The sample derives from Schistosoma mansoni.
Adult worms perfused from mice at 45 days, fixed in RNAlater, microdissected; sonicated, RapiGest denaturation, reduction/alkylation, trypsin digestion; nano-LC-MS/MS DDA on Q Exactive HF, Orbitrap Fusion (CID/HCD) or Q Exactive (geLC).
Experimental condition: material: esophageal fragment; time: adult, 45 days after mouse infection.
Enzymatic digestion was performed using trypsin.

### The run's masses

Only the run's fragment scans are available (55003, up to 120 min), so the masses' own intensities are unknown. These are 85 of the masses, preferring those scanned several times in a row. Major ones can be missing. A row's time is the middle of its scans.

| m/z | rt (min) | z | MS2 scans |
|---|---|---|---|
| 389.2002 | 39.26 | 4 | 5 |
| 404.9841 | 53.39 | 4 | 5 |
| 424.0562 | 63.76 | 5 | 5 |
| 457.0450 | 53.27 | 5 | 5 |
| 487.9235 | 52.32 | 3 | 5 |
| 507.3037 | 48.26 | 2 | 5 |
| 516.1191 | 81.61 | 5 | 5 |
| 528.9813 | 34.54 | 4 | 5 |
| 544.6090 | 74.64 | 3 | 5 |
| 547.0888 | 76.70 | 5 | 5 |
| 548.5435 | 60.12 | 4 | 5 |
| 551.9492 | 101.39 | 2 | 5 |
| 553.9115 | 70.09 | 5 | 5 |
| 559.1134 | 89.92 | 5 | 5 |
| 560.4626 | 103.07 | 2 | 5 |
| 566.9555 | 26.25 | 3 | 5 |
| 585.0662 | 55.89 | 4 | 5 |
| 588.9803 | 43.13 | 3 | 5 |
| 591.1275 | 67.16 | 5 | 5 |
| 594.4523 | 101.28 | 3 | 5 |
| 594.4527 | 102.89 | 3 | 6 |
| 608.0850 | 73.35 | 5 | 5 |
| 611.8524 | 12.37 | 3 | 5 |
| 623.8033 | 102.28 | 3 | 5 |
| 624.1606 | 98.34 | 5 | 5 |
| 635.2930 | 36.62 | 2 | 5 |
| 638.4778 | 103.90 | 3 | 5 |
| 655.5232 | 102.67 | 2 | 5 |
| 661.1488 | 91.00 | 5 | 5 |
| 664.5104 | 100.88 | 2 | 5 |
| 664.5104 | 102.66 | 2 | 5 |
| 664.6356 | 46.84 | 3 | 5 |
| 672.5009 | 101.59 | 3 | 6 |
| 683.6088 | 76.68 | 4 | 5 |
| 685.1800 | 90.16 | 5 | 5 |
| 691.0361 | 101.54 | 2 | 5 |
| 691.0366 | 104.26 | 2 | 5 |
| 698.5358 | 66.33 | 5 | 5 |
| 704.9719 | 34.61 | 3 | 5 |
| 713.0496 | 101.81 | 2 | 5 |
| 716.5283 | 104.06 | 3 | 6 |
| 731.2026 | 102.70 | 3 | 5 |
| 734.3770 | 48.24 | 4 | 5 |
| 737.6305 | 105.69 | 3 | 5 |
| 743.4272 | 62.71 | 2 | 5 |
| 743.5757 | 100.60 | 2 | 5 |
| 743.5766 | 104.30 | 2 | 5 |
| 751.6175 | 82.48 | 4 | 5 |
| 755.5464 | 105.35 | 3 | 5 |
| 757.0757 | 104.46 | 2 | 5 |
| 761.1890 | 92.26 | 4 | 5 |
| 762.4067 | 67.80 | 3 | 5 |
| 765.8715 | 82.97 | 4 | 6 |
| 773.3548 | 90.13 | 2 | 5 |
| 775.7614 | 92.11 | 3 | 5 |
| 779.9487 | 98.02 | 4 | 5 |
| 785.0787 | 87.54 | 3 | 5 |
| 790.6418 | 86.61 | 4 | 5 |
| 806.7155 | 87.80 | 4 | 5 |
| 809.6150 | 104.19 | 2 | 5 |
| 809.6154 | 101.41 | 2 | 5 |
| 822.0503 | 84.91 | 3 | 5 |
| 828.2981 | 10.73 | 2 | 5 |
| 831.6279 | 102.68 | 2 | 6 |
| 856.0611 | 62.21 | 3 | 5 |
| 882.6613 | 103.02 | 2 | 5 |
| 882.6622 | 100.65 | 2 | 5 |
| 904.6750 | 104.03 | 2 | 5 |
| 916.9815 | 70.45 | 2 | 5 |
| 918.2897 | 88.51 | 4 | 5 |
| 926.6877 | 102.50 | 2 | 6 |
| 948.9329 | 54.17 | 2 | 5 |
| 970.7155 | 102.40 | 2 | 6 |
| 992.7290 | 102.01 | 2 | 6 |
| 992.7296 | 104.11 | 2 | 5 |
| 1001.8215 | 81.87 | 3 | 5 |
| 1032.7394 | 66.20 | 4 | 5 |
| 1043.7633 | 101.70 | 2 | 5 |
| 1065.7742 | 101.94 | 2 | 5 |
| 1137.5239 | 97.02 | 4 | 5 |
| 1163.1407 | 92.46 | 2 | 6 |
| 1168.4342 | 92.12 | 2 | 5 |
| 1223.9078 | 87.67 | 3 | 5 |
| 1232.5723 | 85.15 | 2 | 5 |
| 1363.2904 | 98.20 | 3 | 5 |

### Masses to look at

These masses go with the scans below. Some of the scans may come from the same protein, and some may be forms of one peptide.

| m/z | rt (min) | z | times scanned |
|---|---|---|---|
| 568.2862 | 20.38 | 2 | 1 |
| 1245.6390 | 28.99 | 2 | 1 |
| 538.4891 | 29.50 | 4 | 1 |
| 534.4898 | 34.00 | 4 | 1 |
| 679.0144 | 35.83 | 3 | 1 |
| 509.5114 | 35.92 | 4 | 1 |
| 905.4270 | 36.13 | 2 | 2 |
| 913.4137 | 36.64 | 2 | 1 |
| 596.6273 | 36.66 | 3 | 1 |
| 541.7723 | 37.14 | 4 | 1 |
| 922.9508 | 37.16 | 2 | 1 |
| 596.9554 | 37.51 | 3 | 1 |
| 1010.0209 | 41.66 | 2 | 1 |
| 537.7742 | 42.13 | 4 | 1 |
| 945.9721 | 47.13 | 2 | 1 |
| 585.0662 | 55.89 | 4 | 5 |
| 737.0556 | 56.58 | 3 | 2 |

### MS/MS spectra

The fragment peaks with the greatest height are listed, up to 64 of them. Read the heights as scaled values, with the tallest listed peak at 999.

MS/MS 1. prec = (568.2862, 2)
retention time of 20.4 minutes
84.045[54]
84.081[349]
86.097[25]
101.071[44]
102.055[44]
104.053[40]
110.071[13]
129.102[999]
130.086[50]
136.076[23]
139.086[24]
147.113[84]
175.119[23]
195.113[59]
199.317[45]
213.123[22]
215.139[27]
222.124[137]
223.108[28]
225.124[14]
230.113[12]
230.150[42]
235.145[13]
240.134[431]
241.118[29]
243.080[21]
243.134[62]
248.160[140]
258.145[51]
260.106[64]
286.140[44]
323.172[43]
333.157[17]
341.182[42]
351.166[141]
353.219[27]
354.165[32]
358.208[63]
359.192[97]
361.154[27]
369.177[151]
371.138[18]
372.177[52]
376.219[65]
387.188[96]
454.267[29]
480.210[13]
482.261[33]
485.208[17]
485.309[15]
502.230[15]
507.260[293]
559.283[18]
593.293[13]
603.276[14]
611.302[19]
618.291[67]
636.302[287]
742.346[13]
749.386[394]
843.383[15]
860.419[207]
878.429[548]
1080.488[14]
Plausible peptides:
- EKELEMQTK: 99%
Protein: Tropomyosin-2 (P42638)
Marked peaks: {"immonium E-18": 84.045, "immonium K-17": 84.081, "immonium L/I": 86.097, "immonium Q": 101.071, "a1": 102.055, "immonium M": 104.053, "y1-18": 129.102, "y1-17": 130.086, "y1": 147.113, "internal EL-28": 215.139, "internal EL-18": 225.124, "internal QT": 230.113, "a2": 230.150, "b2-18": 240.134, "b2-17": 241.118, "internal EL": 243.134, "y2": 248.160, "b2": 258.145, "internal MQ": 260.106, "internal ELE-18": 354.165, "y3-18": 358.208, "a3": 359.192, "internal MQT": 361.154, "b3-18": 369.177, "internal ELE": 372.177, "y3": 376.219, "b3": 387.188, "b4-18": 482.261, "internal LEMQ": 502.230, "y4": 507.260, "precursor-18^2": 559.283, "b5-18": 611.302, "y5-18": 618.291, "y5": 636.302, "b6-18": 742.346, "y6": 749.386, "y7-18": 860.419, "y7": 878.429}

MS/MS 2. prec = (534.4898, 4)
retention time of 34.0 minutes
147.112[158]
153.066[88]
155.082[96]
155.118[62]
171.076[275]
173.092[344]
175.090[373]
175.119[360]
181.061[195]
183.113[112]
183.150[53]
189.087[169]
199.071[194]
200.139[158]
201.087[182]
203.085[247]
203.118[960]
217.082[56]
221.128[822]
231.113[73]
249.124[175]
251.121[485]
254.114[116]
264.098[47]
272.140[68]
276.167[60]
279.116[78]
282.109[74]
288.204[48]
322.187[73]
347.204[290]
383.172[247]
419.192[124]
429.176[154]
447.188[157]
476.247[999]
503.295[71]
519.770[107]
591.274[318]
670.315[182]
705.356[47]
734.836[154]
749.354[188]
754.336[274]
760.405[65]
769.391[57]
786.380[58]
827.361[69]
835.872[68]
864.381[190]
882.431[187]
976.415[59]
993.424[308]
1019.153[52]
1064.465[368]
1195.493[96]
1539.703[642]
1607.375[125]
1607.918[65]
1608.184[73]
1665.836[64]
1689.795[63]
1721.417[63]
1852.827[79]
Plausible peptides:
- ESTFMAEDADRKYDEATR: 99%
Protein: a variant or close relative of Tropomyosin-2 (P42638)
Marked peaks: {"y1": 175.119, "a2": 189.087, "b2-18": 199.071, "b2": 217.082, "y2": 276.167, "y3": 347.204, "b4-18": 447.188, "y4": 476.247, "y8^2": 519.770, "y5": 591.274, "y11^2": 670.315, "y12^2": 734.836, "y6": 754.336, "y14-17^2": 827.361, "y14^2": 835.872, "y7": 882.431, "y13": 1539.703}

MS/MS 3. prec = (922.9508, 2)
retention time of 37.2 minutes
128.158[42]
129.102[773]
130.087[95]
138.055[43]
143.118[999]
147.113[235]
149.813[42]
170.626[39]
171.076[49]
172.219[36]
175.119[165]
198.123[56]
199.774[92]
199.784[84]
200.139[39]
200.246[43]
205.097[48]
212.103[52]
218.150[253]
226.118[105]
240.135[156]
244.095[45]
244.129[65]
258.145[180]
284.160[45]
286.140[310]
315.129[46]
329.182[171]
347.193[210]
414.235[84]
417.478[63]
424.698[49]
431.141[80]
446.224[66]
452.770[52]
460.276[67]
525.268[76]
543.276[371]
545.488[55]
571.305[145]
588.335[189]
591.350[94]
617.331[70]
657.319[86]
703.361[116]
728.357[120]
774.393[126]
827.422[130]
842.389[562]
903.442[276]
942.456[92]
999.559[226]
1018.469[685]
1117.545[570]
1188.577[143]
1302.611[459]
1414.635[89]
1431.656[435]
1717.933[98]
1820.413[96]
Plausible peptides:
- (+57.02)-LDKENAVDEADQLEAK: 75%
- other: 25%
Protein: Tropomyosin-2 (P42638), if the peptide is right
Marked peaks: {"y1-18": 129.102, "y1-17": 130.087, "a1": 143.118, "y1": 147.113, "y2-18": 200.139, "y2": 218.150, "internal EN": 244.095, "internal DK": 244.129, "a2": 258.145, "b2": 286.140, "internal ENA": 315.129, "y3-18": 329.182, "y3": 347.193, "b3": 414.235, "internal DEAD": 431.141, "y4": 460.276, "b4-18": 525.268, "b4": 543.276, "y5-17": 571.305, "y5": 588.335, "b5": 657.319, "y6": 703.361, "b6": 728.357, "y7": 774.393, "b7": 827.422, "y8": 903.442, "b8": 942.456, "y9": 1018.469, "y10": 1117.545, "y11": 1188.577, "y12": 1302.611, "y13-17": 1414.635, "y13": 1431.656}

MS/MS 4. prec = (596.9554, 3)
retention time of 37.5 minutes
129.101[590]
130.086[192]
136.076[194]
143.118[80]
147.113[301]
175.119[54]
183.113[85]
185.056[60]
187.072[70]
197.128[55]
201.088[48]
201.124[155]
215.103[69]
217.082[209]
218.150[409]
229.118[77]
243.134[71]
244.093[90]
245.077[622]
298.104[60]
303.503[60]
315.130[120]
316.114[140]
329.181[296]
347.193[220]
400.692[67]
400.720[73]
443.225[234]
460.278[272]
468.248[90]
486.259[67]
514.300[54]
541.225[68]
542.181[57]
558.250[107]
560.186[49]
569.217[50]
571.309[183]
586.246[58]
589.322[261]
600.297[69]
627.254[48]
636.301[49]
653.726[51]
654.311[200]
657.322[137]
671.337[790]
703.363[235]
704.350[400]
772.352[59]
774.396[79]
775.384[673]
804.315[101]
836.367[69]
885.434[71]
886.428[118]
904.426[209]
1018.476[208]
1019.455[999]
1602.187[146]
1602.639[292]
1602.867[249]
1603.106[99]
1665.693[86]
Plausible peptides:
- LDKENAVDEADQ(+0.98)LEAK: 99%
Protein: Tropomyosin-2 (P42638)
Marked peaks: {"y1-17": 130.086, "y1": 147.113, "internal AD": 187.072, "internal EA": 201.088, "a2": 201.124, "internal VD": 215.103, "internal DE-28": 217.082, "y2": 218.150, "b2": 229.118, "internal Q(+0.98)L": 243.134, "internal EN": 244.093, "internal DE": 245.077, "internal DEA-18": 298.104, "internal ENA": 315.130, "internal DEA": 316.114, "y3-18": 329.181, "y3": 347.193, "b8^2": 443.225, "y4": 460.278, "b4-18": 468.248, "b4": 486.259, "y5-18": 571.309, "y5": 589.322, "b5": 600.297, "b6-17": 654.311, "b6": 671.337, "y6": 704.350, "y14-17^2": 772.352, "y7": 775.384, "b8": 885.434, "y8-18": 886.428, "y8": 904.426, "y9": 1019.455}

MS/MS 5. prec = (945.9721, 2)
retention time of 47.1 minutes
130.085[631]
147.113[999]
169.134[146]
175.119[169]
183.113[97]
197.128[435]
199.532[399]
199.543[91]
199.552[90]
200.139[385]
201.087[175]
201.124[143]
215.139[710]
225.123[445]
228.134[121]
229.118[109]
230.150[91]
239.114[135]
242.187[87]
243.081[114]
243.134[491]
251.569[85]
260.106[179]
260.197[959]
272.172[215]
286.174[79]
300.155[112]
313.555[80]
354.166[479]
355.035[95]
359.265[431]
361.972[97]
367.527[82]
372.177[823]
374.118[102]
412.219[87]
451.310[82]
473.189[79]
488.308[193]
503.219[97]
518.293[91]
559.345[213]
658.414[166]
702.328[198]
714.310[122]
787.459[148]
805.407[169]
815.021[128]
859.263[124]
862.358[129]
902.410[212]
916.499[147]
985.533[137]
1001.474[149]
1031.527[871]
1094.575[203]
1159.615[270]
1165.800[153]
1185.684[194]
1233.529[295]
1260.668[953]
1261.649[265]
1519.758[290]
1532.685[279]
Plausible peptides:
- ELEMQTKDEEVAEVLK: 99%
Protein: Tropomyosin-2 (P42638)
Marked peaks: {"y1-17": 130.085, "y1": 147.113, "internal AE": 201.087, "internal EV-28": 201.124, "a2": 215.139, "b2-18": 225.123, "internal EV": 229.118, "internal TK": 230.150, "y2-18": 242.187, "b2": 243.134, "internal MQ": 260.106, "y2": 260.197, "internal EVA": 300.155, "b3-18": 354.166, "y3": 359.265, "b3": 372.177, "internal DEE": 374.118, "internal DEEV": 473.189, "y4": 488.308, "b4": 503.219, "y5": 559.345, "y6": 658.414, "b12^2": 702.328, "b6-18": 714.310, "y7": 787.459, "y8": 916.499, "y9": 1031.527, "y10": 1159.615, "b10": 1233.529, "y11": 1260.668, "y13": 1519.758, "b13": 1532.685}

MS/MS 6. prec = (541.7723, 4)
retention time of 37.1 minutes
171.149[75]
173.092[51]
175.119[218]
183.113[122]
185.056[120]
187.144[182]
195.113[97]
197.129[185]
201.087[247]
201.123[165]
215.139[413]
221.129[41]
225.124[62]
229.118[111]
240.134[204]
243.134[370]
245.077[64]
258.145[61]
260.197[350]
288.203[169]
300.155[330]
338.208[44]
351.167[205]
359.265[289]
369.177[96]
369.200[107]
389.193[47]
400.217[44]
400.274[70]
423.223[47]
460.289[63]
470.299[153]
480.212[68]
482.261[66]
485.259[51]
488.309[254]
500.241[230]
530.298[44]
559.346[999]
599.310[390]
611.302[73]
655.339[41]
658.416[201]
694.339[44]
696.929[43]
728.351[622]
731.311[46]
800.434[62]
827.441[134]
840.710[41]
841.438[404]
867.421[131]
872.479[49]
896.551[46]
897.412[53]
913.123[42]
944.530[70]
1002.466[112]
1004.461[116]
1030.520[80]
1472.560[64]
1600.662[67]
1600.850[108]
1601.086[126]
Relative to scan 5, this peptide measures about 273.13 Da heavier. The peaks in common include scan 5's y2, y3, y4, y5 and y6.
Plausible peptides:
- EKELEM(+15.99)QTKDEEVAEVLK: 90%
Protein: Tropomyosin-2 (P42638)
Marked peaks: {"b2-18": 240.134, "b2": 258.145, "y2": 260.197, "internal EVA": 300.155, "y3": 359.265, "b3-18": 369.177, "y4-18": 470.299, "b4-18": 482.261, "y4": 488.309, "y5": 559.346, "b5-18": 611.302, "y6": 658.416}

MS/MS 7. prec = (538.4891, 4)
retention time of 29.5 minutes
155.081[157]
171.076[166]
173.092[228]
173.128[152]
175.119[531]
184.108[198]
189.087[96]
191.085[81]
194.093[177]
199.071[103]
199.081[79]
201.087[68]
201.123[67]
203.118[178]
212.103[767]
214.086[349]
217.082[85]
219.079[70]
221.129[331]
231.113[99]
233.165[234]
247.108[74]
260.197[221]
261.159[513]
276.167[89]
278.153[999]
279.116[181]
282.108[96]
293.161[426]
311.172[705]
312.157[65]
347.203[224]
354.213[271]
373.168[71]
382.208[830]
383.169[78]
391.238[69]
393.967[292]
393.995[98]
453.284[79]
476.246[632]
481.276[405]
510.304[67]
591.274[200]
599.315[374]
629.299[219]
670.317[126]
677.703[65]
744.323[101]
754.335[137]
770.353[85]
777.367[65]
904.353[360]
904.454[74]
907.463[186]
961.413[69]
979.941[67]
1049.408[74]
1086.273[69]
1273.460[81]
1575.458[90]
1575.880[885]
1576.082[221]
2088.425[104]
Compared with scan 2, the neutral mass is about 16.00 Da heavier. Shared peaks include scan 2's b2, y1, y2, y3, y4, y5, y6 and y11^2.
Plausible peptides:
- ESTFM(+15.99)AEDADRKYDEATR: 99%
Protein: a variant or close relative of Tropomyosin-2 (P42638)
Marked peaks: {"y1": 175.119, "a2": 189.087, "b2-18": 199.071, "b2": 217.082, "y2": 276.167, "y3": 347.203, "y4": 476.246, "y5": 591.274, "y11^2": 670.317, "y6": 754.335, "y13^2": 770.353, "b10-64": 1049.408}

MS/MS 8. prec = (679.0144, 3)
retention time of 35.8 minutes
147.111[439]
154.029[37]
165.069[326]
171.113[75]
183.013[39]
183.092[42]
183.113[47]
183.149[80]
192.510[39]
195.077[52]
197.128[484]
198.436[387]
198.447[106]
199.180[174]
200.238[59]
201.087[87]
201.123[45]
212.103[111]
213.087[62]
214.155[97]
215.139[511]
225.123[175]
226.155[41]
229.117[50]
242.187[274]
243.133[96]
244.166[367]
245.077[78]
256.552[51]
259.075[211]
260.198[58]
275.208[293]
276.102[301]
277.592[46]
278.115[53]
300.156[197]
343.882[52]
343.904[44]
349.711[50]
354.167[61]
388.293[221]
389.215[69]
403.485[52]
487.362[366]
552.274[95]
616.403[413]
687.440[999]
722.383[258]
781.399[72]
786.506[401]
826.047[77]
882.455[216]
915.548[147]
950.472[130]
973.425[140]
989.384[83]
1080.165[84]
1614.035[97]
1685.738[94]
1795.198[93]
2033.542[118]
Plausible peptides:
- ELEM(+15.99)QTKDEEVAEVLKK: 99%
Protein: Tropomyosin-2 (P42638)
Marked peaks: {"y1": 147.111, "internal VA": 171.113, "internal AE": 201.087, "internal EV-28": 201.123, "a2": 215.139, "b2-18": 225.123, "internal EV": 229.117, "internal LK": 242.187, "b2": 243.133, "internal DE": 245.077, "y2": 275.208, "internal M(+15.99)Q": 276.102, "internal EVA": 300.156, "b3-18": 354.167, "y3": 388.293, "y4": 487.362, "y5": 616.403, "y6": 687.440, "y7": 786.506, "y8": 915.548, "b8-18": 973.425}

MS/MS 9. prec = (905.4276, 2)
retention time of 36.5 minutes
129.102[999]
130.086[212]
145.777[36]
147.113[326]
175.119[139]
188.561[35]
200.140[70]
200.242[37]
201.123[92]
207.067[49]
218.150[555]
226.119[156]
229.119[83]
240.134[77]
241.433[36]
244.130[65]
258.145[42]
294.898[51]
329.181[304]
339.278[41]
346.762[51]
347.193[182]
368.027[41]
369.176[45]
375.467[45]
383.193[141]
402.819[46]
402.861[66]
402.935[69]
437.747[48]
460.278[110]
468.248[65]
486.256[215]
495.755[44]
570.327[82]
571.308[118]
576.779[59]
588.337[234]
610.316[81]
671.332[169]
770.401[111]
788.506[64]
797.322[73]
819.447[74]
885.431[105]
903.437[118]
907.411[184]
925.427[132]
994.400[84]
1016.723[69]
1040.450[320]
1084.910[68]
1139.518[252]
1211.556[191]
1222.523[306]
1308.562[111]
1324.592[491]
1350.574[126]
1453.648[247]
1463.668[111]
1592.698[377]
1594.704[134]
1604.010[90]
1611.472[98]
Against scan 4, this peptide measures about 21.00 Da heavier. Shared peaks include that scan's b2, b4, b6, y1, y2, y3 and y4. Moved by the same mass: that scan's y9 to 1040.450.
Plausible peptides:
- LDKENAVDEADQLEAK and a sodium ion in place of a proton (+21.982 Da), position not fixed by the fragments: 90%
Protein: Tropomyosin-2 (P42638)
Marked peaks: {"y1-18": 129.102, "y1-17": 130.086, "y1": 147.113, "y2-18": 200.140, "a2": 201.123, "y2": 218.150, "b2": 229.119, "internal KE-18": 240.134, "internal DK": 244.130, "internal KE": 258.145, "y3-18": 329.181, "y3": 347.193, "y4": 460.278, "b4-18": 468.248, "b4": 486.256, "y5-18": 570.327, "y5-17": 571.308, "y5": 588.337, "b6": 671.332, "b7": 770.401, "y8-18": 885.431, "y8": 903.437, "b8": 907.411, "y9": 1040.450, "y10": 1139.518, "b11": 1222.523, "y12": 1324.592, "b12": 1350.574, "y13": 1453.648, "b13": 1463.668, "b14": 1592.698}

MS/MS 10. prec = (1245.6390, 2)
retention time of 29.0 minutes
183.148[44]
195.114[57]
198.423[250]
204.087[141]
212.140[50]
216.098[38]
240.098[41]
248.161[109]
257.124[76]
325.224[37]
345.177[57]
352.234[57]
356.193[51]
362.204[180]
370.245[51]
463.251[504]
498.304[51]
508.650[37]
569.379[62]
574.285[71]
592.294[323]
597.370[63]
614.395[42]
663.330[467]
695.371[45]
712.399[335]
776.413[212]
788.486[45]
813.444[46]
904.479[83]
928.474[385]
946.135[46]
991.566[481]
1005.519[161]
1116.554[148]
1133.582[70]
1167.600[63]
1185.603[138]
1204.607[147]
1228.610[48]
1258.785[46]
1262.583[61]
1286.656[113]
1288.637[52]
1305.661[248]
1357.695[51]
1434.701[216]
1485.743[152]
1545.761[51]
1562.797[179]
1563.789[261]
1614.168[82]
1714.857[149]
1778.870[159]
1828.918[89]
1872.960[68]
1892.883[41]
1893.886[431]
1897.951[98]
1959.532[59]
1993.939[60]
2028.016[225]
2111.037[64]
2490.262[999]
Plausible peptides:
- KIQQVDTDKETAQTQLAETNTK: 99%
Protein: Tropomyosin-2 (P42638)
Marked peaks: {"internal TN": 216.098, "y2": 248.161, "internal QQ": 257.124, "y3-17": 345.177, "b3-18": 352.234, "internal QQV": 356.193, "y3": 362.204, "b3": 370.245, "y4": 463.251, "b4": 498.304, "a5": 569.379, "y5-18": 574.285, "y5": 592.294, "b5": 597.370, "y6": 663.330, "b6-17": 695.371, "b6": 712.399, "y7": 776.413, "b7": 813.444, "y8": 904.479, "b8": 928.474, "y9": 1005.519, "y10-17": 1116.554, "y10": 1133.582, "b10-18": 1167.600, "b10": 1185.603, "y11": 1204.607, "b11": 1286.656, "y12-17": 1288.637, "y12": 1305.661, "b12": 1357.695, "y13": 1434.701, "b13": 1485.743, "y14-17": 1545.761, "y14": 1562.797, "y14+i": 1563.789, "b15": 1714.857, "y16": 1778.870, "y17": 1893.886, "b18": 2028.016, "b19-18": 2111.037, "precursor": 2490.262}

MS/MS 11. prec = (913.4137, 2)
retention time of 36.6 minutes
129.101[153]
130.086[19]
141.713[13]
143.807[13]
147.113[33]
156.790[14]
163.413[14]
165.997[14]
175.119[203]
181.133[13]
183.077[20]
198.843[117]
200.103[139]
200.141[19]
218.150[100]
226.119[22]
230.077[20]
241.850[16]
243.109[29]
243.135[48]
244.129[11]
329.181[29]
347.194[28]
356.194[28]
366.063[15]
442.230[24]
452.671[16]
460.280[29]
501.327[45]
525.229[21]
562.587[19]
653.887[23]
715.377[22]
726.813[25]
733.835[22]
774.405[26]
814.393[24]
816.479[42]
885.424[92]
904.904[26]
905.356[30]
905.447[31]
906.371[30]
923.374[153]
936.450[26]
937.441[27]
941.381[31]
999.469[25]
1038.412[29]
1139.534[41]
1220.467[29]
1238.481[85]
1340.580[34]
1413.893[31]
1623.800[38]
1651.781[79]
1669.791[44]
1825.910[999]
Against scan 9, this peptide measures about 15.97 Da heavier. The peaks in common include scan 9's y1, y2, y3 and y4. Moved by the same mass: scan 9's b11 to 1238.481, y12 to 1340.580.
Plausible peptides:
- LDKENAVDEADQLEAK plus a potassium ion in place of a proton (+37.956 Da), site not determined: 90%
Protein: Tropomyosin-2 (P42638)
Marked peaks: {"y1-18": 129.101, "y1-17": 130.086, "y1": 147.113, "y2-18": 200.141, "y2": 218.150, "y3-18": 329.181, "y3": 347.194, "internal QLEA": 442.230, "y4": 460.280, "y13-17^2": 726.813, "y7": 774.405, "b8": 885.424, "precursor-17^2": 904.904, "y8-18": 923.374, "y8": 941.381, "y9-18": 1038.412, "b11-18": 1220.467, "b11": 1238.481, "y12": 1340.580}

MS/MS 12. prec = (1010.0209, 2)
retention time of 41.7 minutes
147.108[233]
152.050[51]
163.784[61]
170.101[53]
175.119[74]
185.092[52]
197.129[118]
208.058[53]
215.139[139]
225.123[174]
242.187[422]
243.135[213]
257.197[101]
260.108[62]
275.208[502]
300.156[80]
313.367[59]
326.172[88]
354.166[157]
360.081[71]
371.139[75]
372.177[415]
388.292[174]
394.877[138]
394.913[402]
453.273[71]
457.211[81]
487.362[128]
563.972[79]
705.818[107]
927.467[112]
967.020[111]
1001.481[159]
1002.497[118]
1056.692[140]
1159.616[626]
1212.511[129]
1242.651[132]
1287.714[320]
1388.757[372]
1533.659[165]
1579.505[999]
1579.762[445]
Relative to scan 8, this peptide measures about 15.99 Da lighter. Recurring here: scan 8's b2, y2, y3 and y4.
Plausible peptides:
- ELEMQTKDEEVAEVLKK: 99%
Protein: Tropomyosin-2 (P42638)
Marked peaks: {"a2": 215.139, "b2-18": 225.123, "b2": 243.135, "y2-18": 257.197, "y2": 275.208, "internal EVA": 300.156, "b3-18": 354.166, "b3": 372.177, "y3": 388.292, "y4": 487.362, "y10": 1159.616, "y11": 1287.714, "y12": 1388.757}

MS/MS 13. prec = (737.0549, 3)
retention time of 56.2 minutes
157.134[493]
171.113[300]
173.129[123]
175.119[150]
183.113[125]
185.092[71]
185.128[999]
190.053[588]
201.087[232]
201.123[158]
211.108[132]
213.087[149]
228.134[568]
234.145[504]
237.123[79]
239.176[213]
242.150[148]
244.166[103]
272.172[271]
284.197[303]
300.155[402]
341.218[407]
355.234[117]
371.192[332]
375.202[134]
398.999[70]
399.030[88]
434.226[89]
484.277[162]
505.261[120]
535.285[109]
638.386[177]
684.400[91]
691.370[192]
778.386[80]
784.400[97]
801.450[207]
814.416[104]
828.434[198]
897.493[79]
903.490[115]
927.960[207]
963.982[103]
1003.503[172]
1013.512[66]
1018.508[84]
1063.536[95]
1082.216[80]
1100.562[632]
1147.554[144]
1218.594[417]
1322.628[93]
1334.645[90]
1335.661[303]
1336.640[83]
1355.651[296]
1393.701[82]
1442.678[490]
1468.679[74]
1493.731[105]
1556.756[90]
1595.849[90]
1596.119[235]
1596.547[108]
Plausible peptides:
- LAVAEVALSHAEDRIEAAESK: 99%
Protein: a variant or close relative of Tropomyosin-2 (P42638)
Marked peaks: {"a2": 157.134, "b2": 185.128, "y2": 234.145, "internal AVA": 242.150, "b3": 284.197, "internal VAE": 300.155, "b4": 355.234, "internal AVAE": 371.192, "y4": 434.226, "b5": 484.277, "y5": 505.261, "y14^2": 778.386, "y8": 903.490, "y17^2": 927.960, "y9": 1018.508, "y10": 1147.554, "y11": 1218.594, "y12": 1355.651, "y13": 1442.678}

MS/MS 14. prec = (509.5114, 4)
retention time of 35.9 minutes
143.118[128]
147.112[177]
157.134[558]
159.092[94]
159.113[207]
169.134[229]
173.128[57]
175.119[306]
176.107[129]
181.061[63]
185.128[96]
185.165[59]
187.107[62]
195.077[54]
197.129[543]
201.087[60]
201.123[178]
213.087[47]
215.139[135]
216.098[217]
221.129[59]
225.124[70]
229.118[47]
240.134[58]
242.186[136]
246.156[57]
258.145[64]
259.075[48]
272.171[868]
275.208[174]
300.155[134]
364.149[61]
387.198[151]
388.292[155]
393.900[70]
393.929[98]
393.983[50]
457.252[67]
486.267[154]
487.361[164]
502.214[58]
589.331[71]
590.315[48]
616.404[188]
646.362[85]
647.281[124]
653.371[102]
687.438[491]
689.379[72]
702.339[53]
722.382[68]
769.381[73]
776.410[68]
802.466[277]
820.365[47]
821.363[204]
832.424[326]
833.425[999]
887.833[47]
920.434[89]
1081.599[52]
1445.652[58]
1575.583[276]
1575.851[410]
Same neutral mass as scan 8, at another charge and at about the same time. Shared peaks include that scan's y1, y2, y3, y4, y5 and y6.
Plausible peptides:
- ELEM(+15.99)QTKDEEVAEVLKK: 99%
Protein: Tropomyosin-2 (P42638)
Marked peaks: {"y1": 147.112, "a2": 215.139, "b2-18": 225.124, "y2": 275.208, "y3": 388.292, "y4": 487.361, "y5": 616.404, "b5": 647.281, "y6": 687.438, "y14^2": 832.424}

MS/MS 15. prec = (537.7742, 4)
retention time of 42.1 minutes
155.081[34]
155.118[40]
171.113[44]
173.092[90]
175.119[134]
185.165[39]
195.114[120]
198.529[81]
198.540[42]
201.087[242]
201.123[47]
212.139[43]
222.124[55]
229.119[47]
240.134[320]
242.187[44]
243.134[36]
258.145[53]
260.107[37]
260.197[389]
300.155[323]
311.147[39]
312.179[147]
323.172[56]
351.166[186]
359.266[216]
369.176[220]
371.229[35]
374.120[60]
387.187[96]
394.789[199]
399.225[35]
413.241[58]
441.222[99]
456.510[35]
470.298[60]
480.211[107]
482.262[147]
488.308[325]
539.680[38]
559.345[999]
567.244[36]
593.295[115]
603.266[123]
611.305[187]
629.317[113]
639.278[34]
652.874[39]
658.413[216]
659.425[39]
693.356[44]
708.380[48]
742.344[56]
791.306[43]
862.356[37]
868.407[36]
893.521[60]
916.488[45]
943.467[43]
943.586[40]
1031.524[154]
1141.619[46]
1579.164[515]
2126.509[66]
Against scan 6, the neutral mass is about 15.99 Da lighter. Shared peaks include scan 6's b2, y2, y3, y4, y5 and y6.
Plausible peptides:
- EKELEMQTKDEEVAEVLK: 99%
Protein: Tropomyosin-2 (P42638)
Marked peaks: {"internal VA": 171.113, "internal AE-28": 173.092, "internal AE": 201.087, "internal EV-28": 201.123, "internal EV": 229.119, "b2-18": 240.134, "y2-18": 242.187, "internal EL": 243.134, "b2": 258.145, "internal MQ": 260.107, "y2": 260.197, "internal EVA": 300.155, "y3": 359.266, "b3-18": 369.176, "internal KEL": 371.229, "internal DEE": 374.120, "b3": 387.187, "internal VAEV": 399.225, "internal AEVL": 413.241, "y4-18": 470.298, "b4-18": 482.262, "y4": 488.308, "y5": 559.345, "b5-18": 611.305, "b5": 629.317, "y6": 658.413, "b6-18": 742.344, "y9": 1031.524, "y10-18": 1141.619}

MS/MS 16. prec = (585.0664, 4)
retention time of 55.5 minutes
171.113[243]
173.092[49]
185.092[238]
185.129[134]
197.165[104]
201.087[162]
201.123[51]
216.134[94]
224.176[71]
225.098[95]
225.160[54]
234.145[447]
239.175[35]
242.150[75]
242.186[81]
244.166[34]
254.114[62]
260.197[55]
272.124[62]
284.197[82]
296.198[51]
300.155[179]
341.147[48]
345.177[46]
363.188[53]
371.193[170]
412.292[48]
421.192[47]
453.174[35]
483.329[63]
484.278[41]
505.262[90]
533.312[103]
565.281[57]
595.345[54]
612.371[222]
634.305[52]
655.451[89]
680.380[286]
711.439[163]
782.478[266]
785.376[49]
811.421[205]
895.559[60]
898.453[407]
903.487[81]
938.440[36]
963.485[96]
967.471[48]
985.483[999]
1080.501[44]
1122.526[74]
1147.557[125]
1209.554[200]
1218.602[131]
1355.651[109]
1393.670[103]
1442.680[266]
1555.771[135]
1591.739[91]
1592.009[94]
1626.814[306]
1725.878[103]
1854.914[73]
Against scan 13, the neutral mass is about 128.09 Da heavier. Shared peaks include scan 13's y2, y5, y8, y10, y11, y12 and y13. Shifted by that mass: scan 13's b3 to 412.292 (b4 here), b4 to 483.329 (b5 here), b5 to 612.371 (b6 here).
Plausible peptides:
- KLAVAEVALSHAEDRIEAAESK: 99%
Protein: a variant or close relative of Tropomyosin-2 (P42638)
Marked peaks: {"internal AV": 171.113, "y3-18^2": 173.092, "internal LA": 185.129, "internal AE": 201.087, "internal LS": 201.123, "y2-18": 216.134, "b2-18": 224.176, "internal SH": 225.098, "b2-17": 225.160, "y2": 234.145, "internal AVA": 242.150, "b2": 242.186, "internal EAA-18": 254.114, "internal EAA": 272.124, "internal LAV": 284.197, "b3-17": 296.198, "internal VAE": 300.155, "y3-18": 345.177, "y3": 363.188, "internal AVAE": 371.193, "b4": 412.292, "internal HAED": 453.174, "b5": 483.329, "y5": 505.262, "y10-18^2": 565.281, "b6-17": 595.345, "b6": 612.371, "y6": 634.305, "b7": 711.439, "b8": 782.478, "b9": 895.559, "y8": 903.487, "y18^2": 963.485, "y10": 1147.557, "y11": 1218.602, "y12": 1355.651, "y13": 1442.680, "y14": 1555.771, "y15": 1626.814, "y16": 1725.878, "y17": 1854.914}

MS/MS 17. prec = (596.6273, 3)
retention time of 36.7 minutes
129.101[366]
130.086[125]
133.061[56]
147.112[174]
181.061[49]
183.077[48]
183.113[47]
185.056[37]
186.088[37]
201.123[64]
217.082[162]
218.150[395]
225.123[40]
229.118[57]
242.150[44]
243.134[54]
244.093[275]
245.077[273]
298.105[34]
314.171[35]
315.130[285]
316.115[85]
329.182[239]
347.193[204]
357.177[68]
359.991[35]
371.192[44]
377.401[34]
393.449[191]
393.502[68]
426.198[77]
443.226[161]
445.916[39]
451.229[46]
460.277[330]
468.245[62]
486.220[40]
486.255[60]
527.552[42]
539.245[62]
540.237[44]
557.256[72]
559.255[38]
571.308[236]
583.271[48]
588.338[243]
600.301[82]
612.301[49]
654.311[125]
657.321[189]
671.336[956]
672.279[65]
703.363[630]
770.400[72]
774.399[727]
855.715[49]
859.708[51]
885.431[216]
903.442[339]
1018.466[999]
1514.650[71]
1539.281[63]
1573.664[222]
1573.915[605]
Compared with scan 4, the neutral mass is about 0.98 Da lighter. Recurring here: scan 4's b4, b5, b6, b8, y1, y2, y3 and y4. Moved by the same mass: scan 4's y5 to 588.338, y6 to 703.363, y7 to 774.399, y8 to 903.442, y9 to 1018.466.
Plausible peptides:
- LDKENAVDEADQLEAK: 99%
Protein: Tropomyosin-2 (P42638)
Marked peaks: {"y1-18": 129.101, "y1-17": 130.086, "y1": 147.112, "internal NA": 186.088, "a2": 201.123, "internal DE-28": 217.082, "y2": 218.150, "internal LE-18": 225.123, "b2": 229.118, "internal QL": 242.150, "internal LE": 243.134, "internal EN": 244.093, "internal DE": 245.077, "internal DEA-18": 298.105, "internal LEA": 314.171, "internal ENA": 315.130, "internal DEA": 316.115, "y3-18": 329.182, "y3": 347.193, "internal DQL": 357.177, "internal QLE": 371.192, "internal KENA": 443.226, "y4": 460.277, "b4-18": 468.245, "internal DQLE": 486.220, "b4": 486.255, "y5-17": 571.308, "b5-17": 583.271, "y5": 588.338, "b5": 600.301, "b6-17": 654.311, "b6": 671.336, "y6": 703.363, "b7": 770.400, "y7": 774.399, "b8": 885.431, "y8": 903.442, "y9": 1018.466}

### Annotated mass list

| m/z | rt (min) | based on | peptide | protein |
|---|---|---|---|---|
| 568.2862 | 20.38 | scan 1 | EKELEMQTK | Tropomyosin-2 (P42638) |
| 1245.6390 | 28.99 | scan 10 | KIQQVDTDKETAQTQLAETNTK | Tropomyosin-2 (P42638) |
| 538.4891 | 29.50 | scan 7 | ESTFM(+15.99)AEDADRKYDEATR | a variant or close relative of Tropomyosin-2 (P42638) |
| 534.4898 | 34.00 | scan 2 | ESTFMAEDADRKYDEATR | a variant or close relative of Tropomyosin-2 (P42638) |
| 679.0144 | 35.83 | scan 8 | ELEM(+15.99)QTKDEEVAEVLKK | Tropomyosin-2 (P42638) |
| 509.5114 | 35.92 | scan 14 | ELEM(+15.99)QTKDEEVAEVLKK | Tropomyosin-2 (P42638) |
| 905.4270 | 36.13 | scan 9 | LDKENAVDEADQLEAK with a sodium ion in place of a proton (+21.982 Da); the site is not settled | Tropomyosin-2 (P42638) |
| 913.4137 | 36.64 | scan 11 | LDKENAVDEADQLEAK, carrying a potassium ion in place of a proton (+37.956 Da) at an undetermined site | Tropomyosin-2 (P42638) |
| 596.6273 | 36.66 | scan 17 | LDKENAVDEADQLEAK | Tropomyosin-2 (P42638) |
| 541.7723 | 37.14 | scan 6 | EKELEM(+15.99)QTKDEEVAEVLK | Tropomyosin-2 (P42638) |
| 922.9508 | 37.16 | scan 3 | (+57.02)-LDKENAVDEADQLEAK (uncertain) | Tropomyosin-2 (P42638), if the peptide is right |
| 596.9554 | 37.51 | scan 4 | LDKENAVDEADQ(+0.98)LEAK | Tropomyosin-2 (P42638) |
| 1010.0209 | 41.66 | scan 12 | ELEMQTKDEEVAEVLKK | Tropomyosin-2 (P42638) |
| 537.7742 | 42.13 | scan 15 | EKELEMQTKDEEVAEVLK | Tropomyosin-2 (P42638) |
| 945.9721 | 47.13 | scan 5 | ELEMQTKDEEVAEVLK | Tropomyosin-2 (P42638) |
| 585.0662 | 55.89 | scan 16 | KLAVAEVALSHAEDRIEAAESK | a variant or close relative of Tropomyosin-2 (P42638) |
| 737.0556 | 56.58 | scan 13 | LAVAEVALSHAEDRIEAAESK | a variant or close relative of Tropomyosin-2 (P42638) |

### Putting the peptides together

- Scans 1, 2, 4, 5, 6, 7, 8, 9, 10, 11, 12, 13, 14, 15, 16 and 17: 9 peptides of Tropomyosin-2 (P42638) or of its close relatives. Scan 3 may belong here too.